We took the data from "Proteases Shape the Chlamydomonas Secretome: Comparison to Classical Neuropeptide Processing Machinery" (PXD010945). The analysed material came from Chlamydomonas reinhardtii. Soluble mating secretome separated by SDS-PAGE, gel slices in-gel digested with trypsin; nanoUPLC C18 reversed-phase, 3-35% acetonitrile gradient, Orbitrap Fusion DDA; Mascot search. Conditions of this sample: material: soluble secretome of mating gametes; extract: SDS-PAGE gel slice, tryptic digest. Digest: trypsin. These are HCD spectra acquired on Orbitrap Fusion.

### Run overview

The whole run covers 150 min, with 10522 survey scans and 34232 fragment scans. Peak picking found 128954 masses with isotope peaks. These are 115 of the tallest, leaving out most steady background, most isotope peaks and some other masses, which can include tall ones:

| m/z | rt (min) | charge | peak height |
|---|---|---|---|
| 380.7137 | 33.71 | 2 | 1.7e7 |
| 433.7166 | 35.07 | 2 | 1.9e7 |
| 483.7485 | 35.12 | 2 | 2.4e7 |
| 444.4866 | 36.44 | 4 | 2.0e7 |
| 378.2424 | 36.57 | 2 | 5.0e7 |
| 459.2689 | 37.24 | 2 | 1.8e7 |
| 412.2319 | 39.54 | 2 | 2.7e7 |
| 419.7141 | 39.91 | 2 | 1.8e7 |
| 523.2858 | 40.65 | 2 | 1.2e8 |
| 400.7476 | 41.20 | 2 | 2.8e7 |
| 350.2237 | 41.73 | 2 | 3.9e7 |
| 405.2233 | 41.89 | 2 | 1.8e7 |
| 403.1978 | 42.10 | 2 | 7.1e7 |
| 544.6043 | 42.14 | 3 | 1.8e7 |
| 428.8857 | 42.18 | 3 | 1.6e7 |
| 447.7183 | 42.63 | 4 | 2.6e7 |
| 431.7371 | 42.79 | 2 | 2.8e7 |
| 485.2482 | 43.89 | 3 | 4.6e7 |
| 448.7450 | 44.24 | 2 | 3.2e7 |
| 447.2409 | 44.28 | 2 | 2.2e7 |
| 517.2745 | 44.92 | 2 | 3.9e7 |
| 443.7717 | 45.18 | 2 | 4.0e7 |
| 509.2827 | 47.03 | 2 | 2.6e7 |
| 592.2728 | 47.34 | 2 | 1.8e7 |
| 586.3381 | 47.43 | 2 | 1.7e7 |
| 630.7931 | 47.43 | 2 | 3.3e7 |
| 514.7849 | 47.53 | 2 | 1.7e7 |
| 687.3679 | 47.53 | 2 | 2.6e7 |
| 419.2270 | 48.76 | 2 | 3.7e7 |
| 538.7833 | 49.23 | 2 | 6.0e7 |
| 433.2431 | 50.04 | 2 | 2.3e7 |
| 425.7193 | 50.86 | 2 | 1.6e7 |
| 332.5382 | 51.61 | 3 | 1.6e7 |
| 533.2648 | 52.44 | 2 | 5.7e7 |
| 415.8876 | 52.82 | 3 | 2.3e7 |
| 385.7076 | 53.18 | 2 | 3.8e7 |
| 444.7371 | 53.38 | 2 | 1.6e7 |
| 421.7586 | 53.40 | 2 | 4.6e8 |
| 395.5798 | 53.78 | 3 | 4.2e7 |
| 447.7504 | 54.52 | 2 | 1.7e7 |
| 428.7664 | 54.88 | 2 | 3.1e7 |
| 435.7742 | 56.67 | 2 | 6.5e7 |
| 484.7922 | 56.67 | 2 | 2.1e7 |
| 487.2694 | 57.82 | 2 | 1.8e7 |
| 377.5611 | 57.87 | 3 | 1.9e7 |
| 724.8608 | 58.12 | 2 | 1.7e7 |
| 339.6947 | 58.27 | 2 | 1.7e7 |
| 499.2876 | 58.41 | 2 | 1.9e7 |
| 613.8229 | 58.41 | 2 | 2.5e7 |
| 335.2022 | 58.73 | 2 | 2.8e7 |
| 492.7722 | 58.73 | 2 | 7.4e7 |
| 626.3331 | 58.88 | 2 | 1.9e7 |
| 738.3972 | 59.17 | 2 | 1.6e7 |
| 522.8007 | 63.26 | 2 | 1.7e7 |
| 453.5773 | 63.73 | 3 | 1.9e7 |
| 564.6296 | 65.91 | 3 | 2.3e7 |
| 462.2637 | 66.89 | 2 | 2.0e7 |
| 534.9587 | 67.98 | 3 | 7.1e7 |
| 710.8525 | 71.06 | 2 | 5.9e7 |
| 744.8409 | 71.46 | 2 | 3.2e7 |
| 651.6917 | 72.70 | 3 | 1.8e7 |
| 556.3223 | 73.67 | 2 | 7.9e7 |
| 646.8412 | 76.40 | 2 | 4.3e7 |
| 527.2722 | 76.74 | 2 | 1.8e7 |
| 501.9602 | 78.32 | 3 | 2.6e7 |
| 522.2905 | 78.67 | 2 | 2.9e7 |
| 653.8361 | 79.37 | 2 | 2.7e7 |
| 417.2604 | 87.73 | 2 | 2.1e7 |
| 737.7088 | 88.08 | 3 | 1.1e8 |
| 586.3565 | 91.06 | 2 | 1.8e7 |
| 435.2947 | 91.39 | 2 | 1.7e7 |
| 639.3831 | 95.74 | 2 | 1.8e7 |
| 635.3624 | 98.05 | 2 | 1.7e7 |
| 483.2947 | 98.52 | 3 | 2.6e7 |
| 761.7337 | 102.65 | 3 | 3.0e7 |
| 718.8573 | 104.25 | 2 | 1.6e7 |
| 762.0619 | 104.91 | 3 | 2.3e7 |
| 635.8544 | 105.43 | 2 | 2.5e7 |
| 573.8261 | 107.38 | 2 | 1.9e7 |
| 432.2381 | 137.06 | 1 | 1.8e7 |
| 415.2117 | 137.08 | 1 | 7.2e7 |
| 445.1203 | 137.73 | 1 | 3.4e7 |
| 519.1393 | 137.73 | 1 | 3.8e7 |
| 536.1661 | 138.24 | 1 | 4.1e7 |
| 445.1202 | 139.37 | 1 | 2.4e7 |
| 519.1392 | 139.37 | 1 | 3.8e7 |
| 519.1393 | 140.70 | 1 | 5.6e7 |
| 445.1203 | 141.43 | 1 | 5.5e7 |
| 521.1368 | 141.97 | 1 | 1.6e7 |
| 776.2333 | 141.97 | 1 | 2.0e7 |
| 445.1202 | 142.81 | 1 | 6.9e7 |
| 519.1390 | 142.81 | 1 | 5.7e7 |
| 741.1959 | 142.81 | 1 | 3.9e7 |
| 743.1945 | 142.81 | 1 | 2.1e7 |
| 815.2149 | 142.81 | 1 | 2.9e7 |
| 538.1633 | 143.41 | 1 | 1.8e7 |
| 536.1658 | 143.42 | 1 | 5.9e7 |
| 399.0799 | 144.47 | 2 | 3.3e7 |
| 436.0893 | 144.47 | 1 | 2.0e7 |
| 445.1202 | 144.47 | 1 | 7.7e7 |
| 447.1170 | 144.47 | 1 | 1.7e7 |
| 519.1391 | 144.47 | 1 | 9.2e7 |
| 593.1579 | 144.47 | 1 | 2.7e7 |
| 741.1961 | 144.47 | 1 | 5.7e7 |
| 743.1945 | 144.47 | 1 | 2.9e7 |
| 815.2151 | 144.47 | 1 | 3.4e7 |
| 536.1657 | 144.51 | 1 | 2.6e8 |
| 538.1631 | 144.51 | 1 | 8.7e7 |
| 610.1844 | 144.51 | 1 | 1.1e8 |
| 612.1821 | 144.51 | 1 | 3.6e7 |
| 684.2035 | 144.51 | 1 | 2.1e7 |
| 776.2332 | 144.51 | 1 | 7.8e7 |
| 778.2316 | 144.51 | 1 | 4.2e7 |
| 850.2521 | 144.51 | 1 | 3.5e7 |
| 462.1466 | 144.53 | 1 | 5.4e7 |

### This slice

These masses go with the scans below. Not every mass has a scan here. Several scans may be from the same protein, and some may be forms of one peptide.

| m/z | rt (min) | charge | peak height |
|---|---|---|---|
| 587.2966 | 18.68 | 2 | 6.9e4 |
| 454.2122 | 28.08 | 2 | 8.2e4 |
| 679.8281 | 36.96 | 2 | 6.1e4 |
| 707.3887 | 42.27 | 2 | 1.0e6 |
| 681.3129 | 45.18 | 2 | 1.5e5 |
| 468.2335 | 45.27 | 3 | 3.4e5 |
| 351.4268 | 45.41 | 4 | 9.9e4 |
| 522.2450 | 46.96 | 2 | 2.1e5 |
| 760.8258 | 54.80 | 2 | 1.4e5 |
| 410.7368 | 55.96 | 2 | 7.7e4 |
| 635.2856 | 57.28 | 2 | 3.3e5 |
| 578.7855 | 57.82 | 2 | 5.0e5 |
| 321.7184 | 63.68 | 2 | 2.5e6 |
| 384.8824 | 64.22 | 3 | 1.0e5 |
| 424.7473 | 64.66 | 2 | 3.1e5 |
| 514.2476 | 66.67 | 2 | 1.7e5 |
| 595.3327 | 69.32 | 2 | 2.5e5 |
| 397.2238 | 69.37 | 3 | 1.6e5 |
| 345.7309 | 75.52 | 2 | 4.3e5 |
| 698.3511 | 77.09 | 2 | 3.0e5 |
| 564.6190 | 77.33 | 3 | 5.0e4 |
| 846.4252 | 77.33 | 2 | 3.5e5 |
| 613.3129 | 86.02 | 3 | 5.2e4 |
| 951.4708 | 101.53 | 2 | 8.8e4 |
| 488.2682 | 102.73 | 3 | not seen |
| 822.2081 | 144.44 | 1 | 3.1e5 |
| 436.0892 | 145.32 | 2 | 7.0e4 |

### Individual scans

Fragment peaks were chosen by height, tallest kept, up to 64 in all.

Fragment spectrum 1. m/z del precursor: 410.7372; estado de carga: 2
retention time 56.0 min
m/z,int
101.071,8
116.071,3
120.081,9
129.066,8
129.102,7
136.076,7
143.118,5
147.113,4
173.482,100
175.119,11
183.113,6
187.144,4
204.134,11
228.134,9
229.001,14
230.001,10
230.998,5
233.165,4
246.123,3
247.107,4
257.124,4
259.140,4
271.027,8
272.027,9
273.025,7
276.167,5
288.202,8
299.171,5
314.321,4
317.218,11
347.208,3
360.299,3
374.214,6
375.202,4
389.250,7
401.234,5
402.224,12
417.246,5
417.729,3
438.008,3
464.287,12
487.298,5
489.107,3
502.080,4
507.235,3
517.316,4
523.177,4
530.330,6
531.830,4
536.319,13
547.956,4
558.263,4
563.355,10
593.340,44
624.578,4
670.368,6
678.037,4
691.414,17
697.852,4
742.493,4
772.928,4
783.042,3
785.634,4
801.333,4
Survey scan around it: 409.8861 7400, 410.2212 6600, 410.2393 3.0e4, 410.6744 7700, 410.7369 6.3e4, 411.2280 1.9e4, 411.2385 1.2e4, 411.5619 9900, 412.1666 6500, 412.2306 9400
ID: GAVGFITR
Conf.: confident
Protein: Flagellar associated protein (CHLRE_03g146587v5, A8J2V7)
Assignments: y1 = 175.119, y2 = 276.167, y3 = 389.250, y4 = 536.319, y5 = 593.340, b2 = 129.066, b3 = 228.134, y2-NH3 = 259.140, a2 = 101.071, prec-NH3^2+ = 402.224, internal-AVGF = 375.202, internal-VGFI = 417.246, imm. F = 120.081

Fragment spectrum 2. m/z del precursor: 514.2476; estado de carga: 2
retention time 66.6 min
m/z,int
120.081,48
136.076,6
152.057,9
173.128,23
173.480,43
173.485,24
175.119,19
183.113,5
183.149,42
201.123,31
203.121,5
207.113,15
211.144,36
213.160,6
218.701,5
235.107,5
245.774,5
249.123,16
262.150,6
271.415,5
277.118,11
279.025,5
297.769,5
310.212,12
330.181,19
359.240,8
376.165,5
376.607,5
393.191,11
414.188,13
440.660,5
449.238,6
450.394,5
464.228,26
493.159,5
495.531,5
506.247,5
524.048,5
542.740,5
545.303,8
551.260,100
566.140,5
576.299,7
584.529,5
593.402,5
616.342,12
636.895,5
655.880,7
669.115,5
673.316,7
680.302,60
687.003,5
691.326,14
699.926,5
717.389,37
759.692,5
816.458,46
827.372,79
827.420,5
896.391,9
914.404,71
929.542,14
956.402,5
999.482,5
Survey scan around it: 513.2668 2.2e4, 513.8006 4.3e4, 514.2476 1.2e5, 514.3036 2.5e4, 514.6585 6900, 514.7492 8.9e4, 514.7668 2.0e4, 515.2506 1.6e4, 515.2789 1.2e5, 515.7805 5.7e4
ID: LSFESAMSR
Conf.: confident
Protein: aspartate carbamoyltransferase (CHLRE_02g079700v5, A0A2K3E0J4)
Assignments: y1 = 175.119, y2 = 262.150, y3 = 393.191, y4 = 464.228, y5 = 551.260, y6 = 680.302, y7 = 827.372, y7^2+ = 414.188, y8 = 914.404, b2 = 201.123, y3-NH3 = 376.165, y8-H2O = 896.391, b2-H2O = 183.113, b3-H2O = 330.181, a2 = 173.128, internal-SF-CO = 207.113, internal-SF = 235.107, internal-FE-CO = 249.123, internal-FE = 277.118, imm. F = 120.081

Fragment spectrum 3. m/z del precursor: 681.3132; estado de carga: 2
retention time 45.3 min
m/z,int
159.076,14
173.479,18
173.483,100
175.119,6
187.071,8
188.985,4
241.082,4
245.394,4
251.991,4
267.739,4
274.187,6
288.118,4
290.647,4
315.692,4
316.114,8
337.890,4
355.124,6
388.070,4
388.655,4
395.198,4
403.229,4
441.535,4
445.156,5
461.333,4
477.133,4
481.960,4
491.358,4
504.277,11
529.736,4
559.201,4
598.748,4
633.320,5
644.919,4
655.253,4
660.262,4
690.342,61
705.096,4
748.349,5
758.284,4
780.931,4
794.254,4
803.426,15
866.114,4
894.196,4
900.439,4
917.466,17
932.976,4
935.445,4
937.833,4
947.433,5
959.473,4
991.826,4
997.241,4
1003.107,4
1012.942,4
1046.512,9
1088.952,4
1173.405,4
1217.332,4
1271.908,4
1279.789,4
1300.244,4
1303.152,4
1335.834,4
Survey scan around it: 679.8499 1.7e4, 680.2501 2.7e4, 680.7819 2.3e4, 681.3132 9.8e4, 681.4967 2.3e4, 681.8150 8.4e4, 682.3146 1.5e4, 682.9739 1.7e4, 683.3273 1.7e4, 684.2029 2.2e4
ID: DAEENLGETEVR
Conf.: confident
Protein: 26S proteasome regulatory subunit RPN7 (CHLRE_13g581450v5, A0A2K3D0E5)
Assignments: y1 = 175.119, y2 = 274.187, y3 = 403.229, y4 = 504.277, y5 = 633.320, y6 = 690.342, y7 = 803.426, y8 = 917.466, y9 = 1046.512, b2 = 187.071, b3 = 316.114, b4 = 445.156, b5 = 559.201, y8-NH3 = 900.439, b6-NH3 = 655.253, a2 = 159.076, a3 = 288.118

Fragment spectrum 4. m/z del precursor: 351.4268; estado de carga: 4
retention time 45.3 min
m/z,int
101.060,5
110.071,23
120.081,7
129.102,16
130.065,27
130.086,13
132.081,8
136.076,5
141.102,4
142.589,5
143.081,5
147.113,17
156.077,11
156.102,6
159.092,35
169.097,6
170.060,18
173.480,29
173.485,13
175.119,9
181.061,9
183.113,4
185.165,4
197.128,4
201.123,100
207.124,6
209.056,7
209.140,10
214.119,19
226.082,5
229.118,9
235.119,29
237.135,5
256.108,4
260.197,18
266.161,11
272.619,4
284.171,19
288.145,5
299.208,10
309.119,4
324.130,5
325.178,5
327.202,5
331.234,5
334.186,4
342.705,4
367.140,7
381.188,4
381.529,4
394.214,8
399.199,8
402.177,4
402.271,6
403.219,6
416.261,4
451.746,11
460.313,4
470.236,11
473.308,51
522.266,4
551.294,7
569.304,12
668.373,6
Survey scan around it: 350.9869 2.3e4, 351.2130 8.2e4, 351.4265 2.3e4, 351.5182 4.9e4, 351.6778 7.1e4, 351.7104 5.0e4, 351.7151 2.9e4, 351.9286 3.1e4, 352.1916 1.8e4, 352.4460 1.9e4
ID: ENWAPHVVADHK
Conf.: confident
Protein: DJ-1/PfpI domain-containing protein (CHLRE_01g004950v5, A8JFZ4)
Assignments: y1 = 147.113, y2 = 284.171, y2^2+ = 142.589, y3 = 399.199, y4 = 470.236, y5 = 569.304, y6 = 668.373, y7^2+ = 403.219, y8^2+ = 451.746, y9^3+ = 325.178, y1-H2O = 129.102, y1-NH3 = 130.086, y2-H2O = 266.161, y3-H2O = 381.188, y5-H2O = 551.294, y7-H2O^2+ = 394.214, b2-H2O = 226.082, a3 = 402.177, internal-ADH = 324.130, internal-PHV = 334.186, imm. H = 110.071, imm. W = 159.092

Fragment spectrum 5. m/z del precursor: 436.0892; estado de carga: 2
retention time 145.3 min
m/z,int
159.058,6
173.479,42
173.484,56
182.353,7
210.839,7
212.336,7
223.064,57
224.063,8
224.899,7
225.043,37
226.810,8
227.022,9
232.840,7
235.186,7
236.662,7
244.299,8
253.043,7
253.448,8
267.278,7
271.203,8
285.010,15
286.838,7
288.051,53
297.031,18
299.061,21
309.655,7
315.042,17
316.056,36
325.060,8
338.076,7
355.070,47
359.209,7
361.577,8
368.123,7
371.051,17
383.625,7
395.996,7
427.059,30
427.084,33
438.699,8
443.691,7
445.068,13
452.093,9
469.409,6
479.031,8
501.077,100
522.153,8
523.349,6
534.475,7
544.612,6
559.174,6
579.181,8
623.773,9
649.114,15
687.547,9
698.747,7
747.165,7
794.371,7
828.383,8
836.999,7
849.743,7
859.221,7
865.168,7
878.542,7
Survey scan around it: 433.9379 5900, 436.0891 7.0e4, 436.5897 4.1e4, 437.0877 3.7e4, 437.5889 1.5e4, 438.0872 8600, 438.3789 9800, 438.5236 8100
ID: no reliable match

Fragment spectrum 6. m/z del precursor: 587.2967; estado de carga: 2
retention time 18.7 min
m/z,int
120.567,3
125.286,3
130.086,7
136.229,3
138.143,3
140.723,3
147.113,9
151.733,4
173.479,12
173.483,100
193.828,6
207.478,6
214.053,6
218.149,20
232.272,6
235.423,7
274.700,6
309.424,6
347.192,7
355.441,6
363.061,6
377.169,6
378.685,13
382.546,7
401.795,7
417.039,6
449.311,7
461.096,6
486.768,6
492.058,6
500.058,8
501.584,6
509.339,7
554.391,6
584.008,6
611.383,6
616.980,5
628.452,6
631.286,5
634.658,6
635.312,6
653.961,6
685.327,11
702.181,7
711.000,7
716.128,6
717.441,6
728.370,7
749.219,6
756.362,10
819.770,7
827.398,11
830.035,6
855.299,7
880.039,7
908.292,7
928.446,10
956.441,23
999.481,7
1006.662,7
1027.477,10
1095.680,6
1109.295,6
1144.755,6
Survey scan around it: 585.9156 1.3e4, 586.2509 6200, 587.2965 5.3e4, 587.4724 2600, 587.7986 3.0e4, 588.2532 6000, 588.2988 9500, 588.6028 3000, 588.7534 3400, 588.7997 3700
ID: RADAAEAAAEAK
Conf.: probable
Protein: hydroxymethylglutaryl-CoA lyase (CHLRE_12g485550v5, A0A2K3D1S8)
Assignments: y1 = 147.113, y2 = 218.149, y3 = 347.192, b7 = 685.327, b8 = 756.362, b8^2+ = 378.685, b9 = 827.398, b10 = 956.441, b11 = 1027.477, y1-NH3 = 130.086, y11-H2O = 999.481, a8 = 728.370, a10 = 928.446

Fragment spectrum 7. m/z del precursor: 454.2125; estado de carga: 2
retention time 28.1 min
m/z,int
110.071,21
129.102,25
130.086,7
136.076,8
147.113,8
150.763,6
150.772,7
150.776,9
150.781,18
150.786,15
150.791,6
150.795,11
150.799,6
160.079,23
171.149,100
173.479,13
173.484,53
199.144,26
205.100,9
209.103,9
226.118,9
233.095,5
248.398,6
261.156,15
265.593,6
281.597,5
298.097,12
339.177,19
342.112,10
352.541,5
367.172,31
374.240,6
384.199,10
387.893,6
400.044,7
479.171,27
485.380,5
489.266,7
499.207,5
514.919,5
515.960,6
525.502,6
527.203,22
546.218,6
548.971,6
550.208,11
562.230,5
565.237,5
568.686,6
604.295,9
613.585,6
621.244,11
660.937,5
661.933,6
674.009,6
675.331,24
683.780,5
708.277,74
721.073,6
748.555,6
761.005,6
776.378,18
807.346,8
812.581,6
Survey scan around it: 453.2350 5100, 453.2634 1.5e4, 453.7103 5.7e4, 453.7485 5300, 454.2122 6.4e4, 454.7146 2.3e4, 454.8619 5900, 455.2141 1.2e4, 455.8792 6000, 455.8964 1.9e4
ID: MTADDLNK
Conf.: probable
Protein: aspartate carbamoyltransferase (CHLRE_02g079700v5, A0A2K3E0J4)
Assignments: y1 = 147.113, y2 = 261.156, y3 = 374.240, y4 = 489.266, y5 = 604.295, y6 = 675.331, y7 = 776.378, b2 = 233.095, y1-H2O = 129.102, y1-NH3 = 130.086, a2 = 205.100

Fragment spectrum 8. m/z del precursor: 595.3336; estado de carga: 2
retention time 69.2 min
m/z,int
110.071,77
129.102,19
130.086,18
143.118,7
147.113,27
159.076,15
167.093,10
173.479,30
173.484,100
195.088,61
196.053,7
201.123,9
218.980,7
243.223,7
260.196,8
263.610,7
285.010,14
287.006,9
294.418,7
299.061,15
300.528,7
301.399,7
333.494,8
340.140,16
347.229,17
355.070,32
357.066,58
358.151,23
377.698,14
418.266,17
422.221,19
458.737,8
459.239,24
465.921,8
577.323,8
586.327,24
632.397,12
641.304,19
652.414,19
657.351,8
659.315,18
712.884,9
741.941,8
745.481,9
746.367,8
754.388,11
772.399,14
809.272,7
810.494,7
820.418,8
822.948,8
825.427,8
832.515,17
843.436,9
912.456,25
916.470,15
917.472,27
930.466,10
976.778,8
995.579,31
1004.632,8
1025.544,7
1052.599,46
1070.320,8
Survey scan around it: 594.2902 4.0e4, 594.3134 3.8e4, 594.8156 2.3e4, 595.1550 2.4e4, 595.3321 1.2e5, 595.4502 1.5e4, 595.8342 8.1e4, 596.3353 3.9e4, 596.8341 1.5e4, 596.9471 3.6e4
ID: HGYSITIASIK
Conf.: confident
Protein: DJ-1/PfpI domain-containing protein (CHLRE_01g004950v5, A8JFZ4)
Assignments: y1 = 147.113, y2 = 260.196, y3 = 347.229, y4 = 418.266, y6 = 632.397, y7 = 745.481, y8 = 832.515, y9 = 995.579, y10 = 1052.599, b2 = 195.088, b3 = 358.151, b6 = 659.315, b7 = 772.399, b8 = 843.436, b8^2+ = 422.221, b9 = 930.466, y1-H2O = 129.102, y1-NH3 = 130.086, b3-H2O = 340.140, b6-H2O = 641.304, b7-H2O = 754.388, b7-H2O^2+ = 377.698, b8-H2O = 825.427, b9-H2O = 912.456, b10-H2O = 1025.544, a2 = 167.093, prec-H2O^2+ = 586.327, internal-AS = 159.076, internal-SI = 201.123, imm. H = 110.071

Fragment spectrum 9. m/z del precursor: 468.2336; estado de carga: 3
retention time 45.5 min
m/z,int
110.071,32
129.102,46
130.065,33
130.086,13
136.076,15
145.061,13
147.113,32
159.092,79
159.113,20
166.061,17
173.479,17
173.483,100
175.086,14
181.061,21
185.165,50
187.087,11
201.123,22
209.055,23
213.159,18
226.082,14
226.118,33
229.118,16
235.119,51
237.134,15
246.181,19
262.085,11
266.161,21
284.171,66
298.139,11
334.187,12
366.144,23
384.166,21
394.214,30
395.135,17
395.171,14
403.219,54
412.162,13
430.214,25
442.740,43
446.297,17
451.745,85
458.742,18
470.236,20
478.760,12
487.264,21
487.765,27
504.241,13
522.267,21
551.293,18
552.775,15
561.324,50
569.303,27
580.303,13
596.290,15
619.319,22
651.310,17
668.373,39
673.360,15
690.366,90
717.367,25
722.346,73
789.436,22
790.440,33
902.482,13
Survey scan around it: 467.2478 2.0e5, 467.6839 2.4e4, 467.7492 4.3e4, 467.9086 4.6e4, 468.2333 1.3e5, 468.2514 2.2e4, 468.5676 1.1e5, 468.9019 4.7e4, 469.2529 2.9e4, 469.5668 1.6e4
Same neutral mass as scan 4, at another charge and at about the same time. Shared peaks include that scan's y1, y2, y4, y5, y6, y7^2+ and y8^2+.
ID: ENWAPHVVADHK
Conf.: confident
Protein: DJ-1/PfpI domain-containing protein (CHLRE_01g004950v5, A8JFZ4)
Assignments: y1 = 147.113, y2 = 284.171, y4 = 470.236, y5 = 569.303, y6 = 668.373, y7^2+ = 403.219, y8 = 902.482, y8^2+ = 451.745, y9^2+ = 487.264, y10^2+ = 580.303, y1-H2O = 129.102, y1-NH3 = 130.086, y2-H2O = 266.161, y5-H2O = 551.293, y7-H2O^2+ = 394.214, y8-H2O^2+ = 442.740, b2-H2O = 226.082, b3-H2O = 412.162, internal-PHV = 334.187, internal-PHVVAD = 619.319, imm. H = 110.071, imm. W = 159.092
Further peaks fit a co-eluting peptide: GSVEDSLVK, charge 2, m/z 467.25; its peaks: b2 = 145.061, y2 = 246.181, y4 = 446.297, y5 = 561.324, y6 = 690.366, y7 = 789.436

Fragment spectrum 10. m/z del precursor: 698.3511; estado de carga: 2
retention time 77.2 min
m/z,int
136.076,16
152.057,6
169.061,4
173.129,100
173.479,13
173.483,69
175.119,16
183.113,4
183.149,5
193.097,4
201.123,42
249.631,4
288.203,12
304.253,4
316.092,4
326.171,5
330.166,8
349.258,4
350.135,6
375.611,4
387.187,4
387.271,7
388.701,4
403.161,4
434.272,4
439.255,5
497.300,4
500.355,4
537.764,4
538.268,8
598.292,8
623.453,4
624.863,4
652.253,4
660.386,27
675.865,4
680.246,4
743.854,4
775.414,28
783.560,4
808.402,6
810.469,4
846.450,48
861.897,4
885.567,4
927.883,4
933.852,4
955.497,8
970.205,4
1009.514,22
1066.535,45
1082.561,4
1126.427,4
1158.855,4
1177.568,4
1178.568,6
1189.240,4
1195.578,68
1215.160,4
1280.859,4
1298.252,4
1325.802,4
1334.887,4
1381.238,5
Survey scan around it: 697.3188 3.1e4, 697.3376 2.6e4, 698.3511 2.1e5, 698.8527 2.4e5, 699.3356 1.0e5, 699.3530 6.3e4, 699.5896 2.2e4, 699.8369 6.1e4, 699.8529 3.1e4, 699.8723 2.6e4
ID: TVEGYADC(cam)IVIR
Conf.: confident
Protein: aspartate carbamoyltransferase (CHLRE_02g079700v5, A0A2K3E0J4)
Assignments: y1 = 175.119, y2 = 288.203, y3 = 387.271, y4 = 500.355, y5 = 660.386, y6 = 775.414, y7 = 846.450, y8 = 1009.514, y9 = 1066.535, y10 = 1195.578, y10^2+ = 598.292, b2 = 201.123, b3 = 330.166, b4 = 387.187, y10-H2O = 1177.568, b2-H2O = 183.113, a2 = 173.129, internal-EGY = 350.135, imm. Y = 136.076, y10-H2O M+1 = 1178.568

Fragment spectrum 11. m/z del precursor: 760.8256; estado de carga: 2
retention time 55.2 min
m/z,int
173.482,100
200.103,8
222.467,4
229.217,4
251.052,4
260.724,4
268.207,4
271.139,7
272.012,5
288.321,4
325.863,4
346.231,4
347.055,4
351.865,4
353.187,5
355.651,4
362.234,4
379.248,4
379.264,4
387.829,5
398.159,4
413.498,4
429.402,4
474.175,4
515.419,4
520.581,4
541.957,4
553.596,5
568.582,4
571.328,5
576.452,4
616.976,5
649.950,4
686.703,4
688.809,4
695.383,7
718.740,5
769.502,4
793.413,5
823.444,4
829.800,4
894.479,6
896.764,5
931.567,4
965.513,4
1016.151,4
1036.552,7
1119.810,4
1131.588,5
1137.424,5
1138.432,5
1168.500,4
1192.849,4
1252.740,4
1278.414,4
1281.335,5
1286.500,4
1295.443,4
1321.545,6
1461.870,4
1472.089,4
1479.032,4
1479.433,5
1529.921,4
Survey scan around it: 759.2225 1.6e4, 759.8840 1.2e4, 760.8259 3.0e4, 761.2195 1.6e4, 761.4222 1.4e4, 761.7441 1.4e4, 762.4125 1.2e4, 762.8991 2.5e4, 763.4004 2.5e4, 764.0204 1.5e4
ID: AQALC(cam)EEGGDWER
Conf.: probable
Protein: 26S proteasome regulatory subunit RPN7 (CHLRE_13g581450v5, A0A2K3D0E5)
Assignments: y9 = 1137.424, y11 = 1321.545, b2 = 200.103, b3 = 271.139, y9 M+1 = 1138.432

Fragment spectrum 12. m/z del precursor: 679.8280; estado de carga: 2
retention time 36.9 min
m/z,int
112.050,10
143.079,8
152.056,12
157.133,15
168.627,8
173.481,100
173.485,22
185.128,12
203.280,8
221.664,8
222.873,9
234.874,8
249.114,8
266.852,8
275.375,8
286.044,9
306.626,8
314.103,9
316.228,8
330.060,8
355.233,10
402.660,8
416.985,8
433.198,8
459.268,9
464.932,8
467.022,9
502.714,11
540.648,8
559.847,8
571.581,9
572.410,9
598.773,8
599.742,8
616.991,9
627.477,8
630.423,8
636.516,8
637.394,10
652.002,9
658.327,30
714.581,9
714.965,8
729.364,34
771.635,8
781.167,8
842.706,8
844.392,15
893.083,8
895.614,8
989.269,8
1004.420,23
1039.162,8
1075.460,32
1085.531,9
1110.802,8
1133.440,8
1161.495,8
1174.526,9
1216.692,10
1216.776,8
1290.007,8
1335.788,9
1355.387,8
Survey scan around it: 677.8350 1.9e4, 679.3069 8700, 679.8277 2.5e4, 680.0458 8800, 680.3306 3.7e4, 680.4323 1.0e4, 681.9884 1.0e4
ID: ALVAC(cam)DAPNNASR
Conf.: confident
Protein: RRM domain-containing protein (CHLRE_09g395436v5, A0A2K3DEI3)
Assignments: y6 = 658.327, y7 = 729.364, y8 = 844.392, y9 = 1004.420, y9^2+ = 502.714, y10 = 1075.460, y11 = 1174.526, b2 = 185.128, b4 = 355.233, a2 = 157.133

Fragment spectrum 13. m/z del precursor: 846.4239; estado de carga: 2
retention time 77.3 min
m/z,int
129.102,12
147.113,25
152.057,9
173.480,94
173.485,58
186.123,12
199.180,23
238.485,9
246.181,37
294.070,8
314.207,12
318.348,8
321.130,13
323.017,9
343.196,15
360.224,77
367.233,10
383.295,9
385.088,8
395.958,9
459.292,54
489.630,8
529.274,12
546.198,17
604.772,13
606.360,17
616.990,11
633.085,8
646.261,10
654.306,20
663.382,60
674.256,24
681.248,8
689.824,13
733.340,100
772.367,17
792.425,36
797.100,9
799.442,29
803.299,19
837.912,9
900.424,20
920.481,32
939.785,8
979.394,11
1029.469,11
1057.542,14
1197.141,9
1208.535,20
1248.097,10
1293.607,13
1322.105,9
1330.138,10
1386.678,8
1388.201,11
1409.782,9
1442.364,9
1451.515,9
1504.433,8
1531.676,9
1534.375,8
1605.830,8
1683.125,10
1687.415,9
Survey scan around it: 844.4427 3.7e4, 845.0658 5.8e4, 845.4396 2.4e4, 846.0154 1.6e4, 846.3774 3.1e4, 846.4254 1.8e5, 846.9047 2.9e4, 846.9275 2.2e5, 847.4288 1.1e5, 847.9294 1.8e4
ID: LISAVC(triox)HGAEGFVNVK
Conf.: probable
Protein: DJ-1/PfpI domain-containing protein (CHLRE_01g004950v5, A8JFZ4)
Assignments: y1 = 147.113, y2 = 246.181, y3 = 360.224, y4 = 459.292, y5 = 606.360, y6 = 663.382, y7 = 792.425, y9 = 920.481, y10 = 1057.542, y10^2+ = 529.274, y11 = 1208.535, y11^2+ = 604.772, y12^2+ = 654.306, y13^2+ = 689.824, y14^2+ = 733.340, b3 = 314.207, b7 = 772.367, b9 = 900.424, b10 = 1029.469, y1-H2O = 129.102, y3-NH3 = 343.196, b4-H2O = 367.233, a2 = 199.180, prec-NH3^2+ = 837.912

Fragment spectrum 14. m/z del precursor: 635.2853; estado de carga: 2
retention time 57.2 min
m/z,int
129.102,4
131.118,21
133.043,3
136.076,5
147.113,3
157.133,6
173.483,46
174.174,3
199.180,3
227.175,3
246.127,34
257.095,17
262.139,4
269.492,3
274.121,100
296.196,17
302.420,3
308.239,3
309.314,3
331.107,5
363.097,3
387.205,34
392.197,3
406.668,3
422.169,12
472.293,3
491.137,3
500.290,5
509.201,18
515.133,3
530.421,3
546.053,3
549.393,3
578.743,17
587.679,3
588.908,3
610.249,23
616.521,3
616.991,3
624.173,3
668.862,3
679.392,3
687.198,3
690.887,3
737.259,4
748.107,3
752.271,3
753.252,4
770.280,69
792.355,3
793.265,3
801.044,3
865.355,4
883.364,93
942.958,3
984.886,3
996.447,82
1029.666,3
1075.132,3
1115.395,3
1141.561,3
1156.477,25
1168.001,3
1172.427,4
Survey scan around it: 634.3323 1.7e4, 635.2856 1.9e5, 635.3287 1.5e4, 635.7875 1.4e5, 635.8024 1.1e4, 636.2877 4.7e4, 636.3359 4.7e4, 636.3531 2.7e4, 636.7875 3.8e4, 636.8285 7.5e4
ID: IC(cam)IIC(cam)TSC(cam)DK
Conf.: confident
Protein: DJ-1/PfpI domain-containing protein (CHLRE_01g004950v5, A8JFZ4)
Assignments: y1 = 147.113, y2 = 262.139, y3 = 422.169, y4 = 509.201, y5 = 610.249, y6 = 770.280, y7 = 883.364, y8 = 996.447, y9 = 1156.477, y9^2+ = 578.743, b2 = 274.121, b3 = 387.205, b4 = 500.290, y1-H2O = 129.102, y6-H2O = 752.271, y6-NH3 = 753.252, y7-H2O = 865.355, a2 = 246.127, a4 = 472.293, internal-II-CO = 199.180, internal-II = 227.175, internal-SC(cam)D = 363.097, imm. C(cam) = 133.043

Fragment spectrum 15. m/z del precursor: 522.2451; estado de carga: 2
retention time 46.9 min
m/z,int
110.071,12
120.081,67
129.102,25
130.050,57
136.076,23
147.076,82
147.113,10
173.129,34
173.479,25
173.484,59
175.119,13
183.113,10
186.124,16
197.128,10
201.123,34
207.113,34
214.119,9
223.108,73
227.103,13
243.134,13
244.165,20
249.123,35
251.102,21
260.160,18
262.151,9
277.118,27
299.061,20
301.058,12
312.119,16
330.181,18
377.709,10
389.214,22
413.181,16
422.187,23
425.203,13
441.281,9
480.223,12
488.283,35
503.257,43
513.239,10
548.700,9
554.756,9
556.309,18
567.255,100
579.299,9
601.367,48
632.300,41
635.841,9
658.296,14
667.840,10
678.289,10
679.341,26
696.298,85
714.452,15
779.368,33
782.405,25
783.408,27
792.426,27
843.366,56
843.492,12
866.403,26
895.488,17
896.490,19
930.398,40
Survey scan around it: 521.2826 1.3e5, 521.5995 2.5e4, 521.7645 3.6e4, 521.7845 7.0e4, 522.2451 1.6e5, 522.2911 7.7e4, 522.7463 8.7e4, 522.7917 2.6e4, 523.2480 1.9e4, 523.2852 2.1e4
Relative to scan 2, this peptide measures about 15.99 Da heavier. Recurring here: scan 2's b2, y1 and y2. Shifted by that mass, divided by the ion's charge: that scan's y4 to 480.223, y5 to 567.255, y6 to 696.298, y7 to 843.366, y7^2+ to 422.187.
ID: LSFESAM(ox)SR
Conf.: confident
Protein: aspartate carbamoyltransferase (CHLRE_02g079700v5, A0A2K3E0J4)
Assignments: y1 = 175.119, y2 = 262.151, y4 = 480.223, y5 = 567.255, y6 = 696.298, y7 = 843.366, y7^2+ = 422.187, y8 = 930.398, b2 = 201.123, y5-CH4SO = 503.257, y6-CH4SO = 632.300, y6-H2O = 678.289, y7-CH4SO = 779.368, y7-H2O^2+ = 413.181, y8-CH4SO = 866.403, b2-H2O = 183.113, b3-H2O = 330.181, a2 = 173.129, prec-H2O^2+ = 513.239, imm. F = 120.081

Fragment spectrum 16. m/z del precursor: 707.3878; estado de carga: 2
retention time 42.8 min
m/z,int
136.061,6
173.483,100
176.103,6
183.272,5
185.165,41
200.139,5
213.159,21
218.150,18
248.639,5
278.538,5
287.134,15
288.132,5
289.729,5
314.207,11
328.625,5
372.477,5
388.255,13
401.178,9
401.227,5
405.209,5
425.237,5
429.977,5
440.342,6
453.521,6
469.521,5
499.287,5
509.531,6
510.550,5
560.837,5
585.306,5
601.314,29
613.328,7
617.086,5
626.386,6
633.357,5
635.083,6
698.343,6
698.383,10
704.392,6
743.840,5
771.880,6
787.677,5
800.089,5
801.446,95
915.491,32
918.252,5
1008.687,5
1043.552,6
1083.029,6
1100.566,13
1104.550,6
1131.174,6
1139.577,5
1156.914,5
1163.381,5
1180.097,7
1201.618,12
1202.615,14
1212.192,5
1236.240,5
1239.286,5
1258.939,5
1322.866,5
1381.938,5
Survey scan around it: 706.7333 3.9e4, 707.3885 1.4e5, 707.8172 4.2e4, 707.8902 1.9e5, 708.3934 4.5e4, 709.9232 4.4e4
ID: LVTGQNPASSAAVAK
Conf.: confident
Protein: DJ-1/PfpI domain-containing protein (CHLRE_01g004950v5, A8JFZ4)
Assignments: y2 = 218.150, y4 = 388.255, y7 = 633.357, y8 = 704.392, y9 = 801.446, y9^2+ = 401.227, y10 = 915.491, y11 = 1043.552, y12 = 1100.566, y13 = 1201.618, y13^2+ = 601.314, b2 = 213.159, b3 = 314.207, b5 = 499.287, b6 = 613.328, y2-H2O = 200.139, a2 = 185.165, prec-H2O^2+ = 698.383, internal-TGQ = 287.134, internal-TGQN = 401.178, y13 M+1 = 1202.615

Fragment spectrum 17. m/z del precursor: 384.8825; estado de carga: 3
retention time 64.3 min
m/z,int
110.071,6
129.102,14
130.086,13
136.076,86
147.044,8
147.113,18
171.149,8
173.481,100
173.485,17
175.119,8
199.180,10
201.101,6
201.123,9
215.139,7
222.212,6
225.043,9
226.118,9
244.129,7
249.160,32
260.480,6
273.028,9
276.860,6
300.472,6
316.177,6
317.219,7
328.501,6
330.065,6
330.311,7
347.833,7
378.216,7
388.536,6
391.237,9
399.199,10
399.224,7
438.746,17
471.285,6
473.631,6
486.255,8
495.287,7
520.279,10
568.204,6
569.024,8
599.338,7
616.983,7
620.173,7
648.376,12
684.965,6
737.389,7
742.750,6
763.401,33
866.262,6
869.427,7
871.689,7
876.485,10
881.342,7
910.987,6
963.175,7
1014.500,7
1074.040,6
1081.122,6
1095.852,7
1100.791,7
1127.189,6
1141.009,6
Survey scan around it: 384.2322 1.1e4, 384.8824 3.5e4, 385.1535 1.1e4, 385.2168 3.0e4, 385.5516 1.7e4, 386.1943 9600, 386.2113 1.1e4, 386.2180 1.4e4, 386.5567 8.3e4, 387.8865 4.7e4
ID: YIIDKELMK
Conf.: confident
Protein: aspartate carbamoyltransferase (CHLRE_02g079700v5, A0A2K3E0J4)
Assignments: y1 = 147.113, y3 = 391.237, y4 = 520.279, y5 = 648.376, y6 = 763.401, y7 = 876.485, y7^2+ = 438.746, y8^2+ = 495.287, y1-H2O = 129.102, y1-NH3 = 130.086, y5-NH3^2+ = 316.177, a2 = 249.160, internal-IDKE = 486.255, imm. Y = 136.076

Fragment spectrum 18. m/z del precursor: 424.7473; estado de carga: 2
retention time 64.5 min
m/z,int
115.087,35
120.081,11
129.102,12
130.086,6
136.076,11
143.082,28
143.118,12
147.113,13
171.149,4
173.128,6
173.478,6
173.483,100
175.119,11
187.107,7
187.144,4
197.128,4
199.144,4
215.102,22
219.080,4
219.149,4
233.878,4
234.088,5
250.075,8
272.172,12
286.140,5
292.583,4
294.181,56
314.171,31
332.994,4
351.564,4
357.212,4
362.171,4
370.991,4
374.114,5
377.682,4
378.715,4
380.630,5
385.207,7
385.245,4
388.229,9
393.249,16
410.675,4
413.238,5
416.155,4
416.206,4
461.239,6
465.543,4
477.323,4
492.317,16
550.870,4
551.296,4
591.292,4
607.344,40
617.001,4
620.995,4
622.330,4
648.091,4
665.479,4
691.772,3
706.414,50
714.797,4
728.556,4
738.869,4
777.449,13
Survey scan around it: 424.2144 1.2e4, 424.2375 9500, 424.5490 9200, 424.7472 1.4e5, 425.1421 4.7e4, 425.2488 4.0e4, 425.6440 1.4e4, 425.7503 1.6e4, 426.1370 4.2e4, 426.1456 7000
ID: AAVDVVFK
Conf.: confident
Protein: aspartate carbamoyltransferase (CHLRE_02g079700v5, A0A2K3E0J4)
Assignments: y1 = 147.113, y2 = 294.181, y3 = 393.249, y4 = 492.317, y5 = 607.344, y6 = 706.414, y7 = 777.449, b2 = 143.082, y1-H2O = 129.102, y1-NH3 = 130.086, a2 = 115.087, internal-VV-CO = 171.149, internal-VD-CO = 187.107, internal-VV = 199.144, internal-VD = 215.102, internal-AVD = 286.140, internal-VDV = 314.171, internal-AVDV = 385.207, internal-VDVV = 413.238, internal-DVVF = 461.239, imm. F = 120.081

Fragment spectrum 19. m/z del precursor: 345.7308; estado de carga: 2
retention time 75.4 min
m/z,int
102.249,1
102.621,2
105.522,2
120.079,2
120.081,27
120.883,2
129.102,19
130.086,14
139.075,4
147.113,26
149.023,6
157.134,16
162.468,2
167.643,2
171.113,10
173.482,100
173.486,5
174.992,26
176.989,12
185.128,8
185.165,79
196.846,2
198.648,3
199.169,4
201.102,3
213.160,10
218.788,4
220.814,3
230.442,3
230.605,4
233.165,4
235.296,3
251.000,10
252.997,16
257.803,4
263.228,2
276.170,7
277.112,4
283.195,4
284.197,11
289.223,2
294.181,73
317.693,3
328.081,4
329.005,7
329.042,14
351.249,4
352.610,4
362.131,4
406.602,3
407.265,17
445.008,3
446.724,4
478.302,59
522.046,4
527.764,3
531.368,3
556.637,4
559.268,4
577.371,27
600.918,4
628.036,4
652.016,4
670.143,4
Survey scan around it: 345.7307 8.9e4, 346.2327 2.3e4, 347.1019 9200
ID: no reliable match

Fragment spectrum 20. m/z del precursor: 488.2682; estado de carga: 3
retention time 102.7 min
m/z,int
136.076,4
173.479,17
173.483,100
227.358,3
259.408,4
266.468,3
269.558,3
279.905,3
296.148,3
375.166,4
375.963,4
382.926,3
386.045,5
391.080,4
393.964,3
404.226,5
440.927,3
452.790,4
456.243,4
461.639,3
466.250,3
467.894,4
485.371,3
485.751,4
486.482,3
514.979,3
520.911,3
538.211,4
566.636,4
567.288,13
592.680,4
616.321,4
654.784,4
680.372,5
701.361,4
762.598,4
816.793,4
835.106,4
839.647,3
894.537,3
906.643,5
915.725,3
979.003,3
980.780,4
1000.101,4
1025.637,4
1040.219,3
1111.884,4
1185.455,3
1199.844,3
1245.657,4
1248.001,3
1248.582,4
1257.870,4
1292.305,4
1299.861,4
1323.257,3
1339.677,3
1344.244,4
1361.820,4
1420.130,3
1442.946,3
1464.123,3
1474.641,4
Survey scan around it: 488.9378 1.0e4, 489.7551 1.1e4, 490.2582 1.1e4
ID: EVAGLVDVLYQTR
Conf.: probable
Protein: aspartate carbamoyltransferase (CHLRE_02g079700v5, A0A2K3E0J4)
Assignments: y3 = 404.226, y4 = 567.288, y5 = 680.372, imm. Y = 136.076

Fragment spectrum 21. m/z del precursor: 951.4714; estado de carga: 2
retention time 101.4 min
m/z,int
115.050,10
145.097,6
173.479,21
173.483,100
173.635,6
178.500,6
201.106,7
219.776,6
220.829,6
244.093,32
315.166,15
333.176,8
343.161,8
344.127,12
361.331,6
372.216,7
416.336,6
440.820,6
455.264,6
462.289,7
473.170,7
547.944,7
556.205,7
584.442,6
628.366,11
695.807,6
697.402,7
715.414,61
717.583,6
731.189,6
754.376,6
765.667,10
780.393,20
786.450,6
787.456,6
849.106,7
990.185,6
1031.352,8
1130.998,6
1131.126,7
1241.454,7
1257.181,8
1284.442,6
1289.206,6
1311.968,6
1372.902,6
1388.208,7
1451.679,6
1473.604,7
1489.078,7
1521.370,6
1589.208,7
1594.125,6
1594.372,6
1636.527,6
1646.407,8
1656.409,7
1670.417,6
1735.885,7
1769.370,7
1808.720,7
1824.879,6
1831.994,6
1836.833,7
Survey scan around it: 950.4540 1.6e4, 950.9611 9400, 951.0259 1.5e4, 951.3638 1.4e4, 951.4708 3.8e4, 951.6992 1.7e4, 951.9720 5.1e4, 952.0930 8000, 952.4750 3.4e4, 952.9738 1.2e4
ID: GGEVPMDETSLAPPFLNK
Conf.: probable
Protein: DJ-1/PfpI domain-containing protein (CHLRE_01g004950v5, A8JFZ4)
Assignments: y6 = 715.414, y7 = 786.450, y14^2+ = 780.393, b2 = 115.050, b3 = 244.093, b4 = 343.161, a4 = 315.166, internal-PMD = 344.127, internal-PPFL = 455.264, internal-PMDE = 473.170, y7 M+1 = 787.456

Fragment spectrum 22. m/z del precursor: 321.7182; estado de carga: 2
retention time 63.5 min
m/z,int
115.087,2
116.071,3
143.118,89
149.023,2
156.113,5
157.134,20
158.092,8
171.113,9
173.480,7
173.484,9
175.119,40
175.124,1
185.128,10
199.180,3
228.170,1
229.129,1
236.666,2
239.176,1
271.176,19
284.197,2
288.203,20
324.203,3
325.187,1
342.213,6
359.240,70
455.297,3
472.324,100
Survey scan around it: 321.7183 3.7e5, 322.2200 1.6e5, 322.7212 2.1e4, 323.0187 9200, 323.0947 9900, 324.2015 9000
ID: unidentified

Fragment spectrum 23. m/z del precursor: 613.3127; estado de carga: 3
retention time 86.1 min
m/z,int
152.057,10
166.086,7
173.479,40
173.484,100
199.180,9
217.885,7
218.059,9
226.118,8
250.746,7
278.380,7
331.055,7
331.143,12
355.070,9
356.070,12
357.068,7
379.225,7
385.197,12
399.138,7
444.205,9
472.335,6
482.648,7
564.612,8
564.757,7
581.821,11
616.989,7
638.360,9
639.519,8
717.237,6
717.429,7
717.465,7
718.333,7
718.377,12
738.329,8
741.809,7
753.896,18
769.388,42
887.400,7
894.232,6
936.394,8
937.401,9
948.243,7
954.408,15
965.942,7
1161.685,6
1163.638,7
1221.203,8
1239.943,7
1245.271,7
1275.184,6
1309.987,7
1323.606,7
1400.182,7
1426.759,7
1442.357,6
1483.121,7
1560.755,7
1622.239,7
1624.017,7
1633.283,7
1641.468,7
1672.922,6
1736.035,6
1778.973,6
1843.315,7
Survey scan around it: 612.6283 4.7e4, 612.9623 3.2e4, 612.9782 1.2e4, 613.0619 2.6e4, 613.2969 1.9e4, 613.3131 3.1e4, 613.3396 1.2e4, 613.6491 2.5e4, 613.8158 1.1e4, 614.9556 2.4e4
ID: C(cam)GLAC(cam)LPHVQEAIAAAR picked at isotope +1
Conf.: likely
Protein: Isochorismatase-like domain-containing protein (CHLRE_16g674650v5, A8J3J7), if the peptide is right
Assignments: y11^2+ = 581.821, y12^2+ = 638.360, y13^2+ = 718.377, y14^2+ = 753.896, b2 = 218.059, b3 = 331.143

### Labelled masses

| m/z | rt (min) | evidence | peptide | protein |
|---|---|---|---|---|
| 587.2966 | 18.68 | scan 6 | RADAAEAAAEAK | hydroxymethylglutaryl-CoA lyase (A0A2K3D1S8) |
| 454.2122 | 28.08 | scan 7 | MTADDLNK | aspartate carbamoyltransferase (A0A2K3E0J4) |
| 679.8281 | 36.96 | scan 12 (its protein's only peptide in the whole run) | ALVAC(cam)DAPNNASR | RRM domain-containing protein (A0A2K3DEI3) (rests on one peptide) |
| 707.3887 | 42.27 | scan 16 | LVTGQNPASSAAVAK | DJ-1/PfpI domain-containing protein (A8JFZ4) |
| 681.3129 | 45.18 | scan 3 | DAEENLGETEVR | 26S proteasome regulatory subunit RPN7 (A0A2K3D0E5) |
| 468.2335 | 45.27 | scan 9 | ENWAPHVVADHK | DJ-1/PfpI domain-containing protein (A8JFZ4) |
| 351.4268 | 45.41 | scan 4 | ENWAPHVVADHK | DJ-1/PfpI domain-containing protein (A8JFZ4) |
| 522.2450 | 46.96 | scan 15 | LSFESAM(ox)SR | aspartate carbamoyltransferase (A0A2K3E0J4) |
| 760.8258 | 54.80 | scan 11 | AQALC(cam)EEGGDWER | 26S proteasome regulatory subunit RPN7 (A0A2K3D0E5) |
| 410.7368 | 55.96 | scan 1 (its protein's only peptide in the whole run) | GAVGFITR | Flagellar associated protein (A8J2V7) (rests on one peptide) |
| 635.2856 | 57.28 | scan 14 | IC(cam)IIC(cam)TSC(cam)DK | DJ-1/PfpI domain-containing protein (A8JFZ4) |
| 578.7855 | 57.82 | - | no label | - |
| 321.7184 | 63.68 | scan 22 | no label | - |
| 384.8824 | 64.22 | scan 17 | YIIDKELMK | aspartate carbamoyltransferase (A0A2K3E0J4) |
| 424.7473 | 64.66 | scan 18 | AAVDVVFK | aspartate carbamoyltransferase (A0A2K3E0J4) |
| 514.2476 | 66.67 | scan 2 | LSFESAMSR | aspartate carbamoyltransferase (A0A2K3E0J4) |
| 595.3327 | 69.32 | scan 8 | HGYSITIASIK | DJ-1/PfpI domain-containing protein (A8JFZ4) |
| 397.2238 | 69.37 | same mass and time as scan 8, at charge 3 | HGYSITIASIK | DJ-1/PfpI domain-containing protein (A8JFZ4) |
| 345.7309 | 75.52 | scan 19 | no label | - |
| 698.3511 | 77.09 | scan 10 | TVEGYADC(cam)IVIR | aspartate carbamoyltransferase (A0A2K3E0J4) |
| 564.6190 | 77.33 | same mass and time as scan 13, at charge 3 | LISAVC(triox)HGAEGFVNVK | DJ-1/PfpI domain-containing protein (A8JFZ4) |
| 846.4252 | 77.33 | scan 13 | LISAVC(triox)HGAEGFVNVK | DJ-1/PfpI domain-containing protein (A8JFZ4) |
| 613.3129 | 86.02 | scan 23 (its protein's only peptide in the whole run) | C(cam)GLAC(cam)LPHVQEAIAAAR picked at isotope +1 (uncertain) | Isochorismatase-like domain-containing protein (A8J3J7), if the peptide is right (rests on one peptide) |
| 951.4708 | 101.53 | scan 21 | GGEVPMDETSLAPPFLNK | DJ-1/PfpI domain-containing protein (A8JFZ4) |
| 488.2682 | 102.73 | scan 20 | EVAGLVDVLYQTR | aspartate carbamoyltransferase (A0A2K3E0J4) |
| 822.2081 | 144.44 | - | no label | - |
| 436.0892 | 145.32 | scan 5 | no label | - |

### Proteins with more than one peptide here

- Scans 2, 7, 10, 15, 17, 18 and 20: 6 peptides of aspartate carbamoyltransferase (CHLRE_02g079700v5, A0A2K3E0J4). These scans cover residues 71-78, 114-122, 151-162, 273-285, 304-312 and 365-372 of its 372 residues.
- Scans 3 and 11: 2 peptides of 26S proteasome regulatory subunit RPN7 (CHLRE_13g581450v5, A0A2K3D0E5). These scans cover residues 85-96 and 159-171 of its 385 residues.
- Scans 4, 8, 9, 13, 14, 16 and 21: 6 peptides of DJ-1/PfpI domain-containing protein (CHLRE_01g004950v5, A8JFZ4). These scans cover residues 5-14, 39-67, 130-145 and 195-221 of its 229 residues.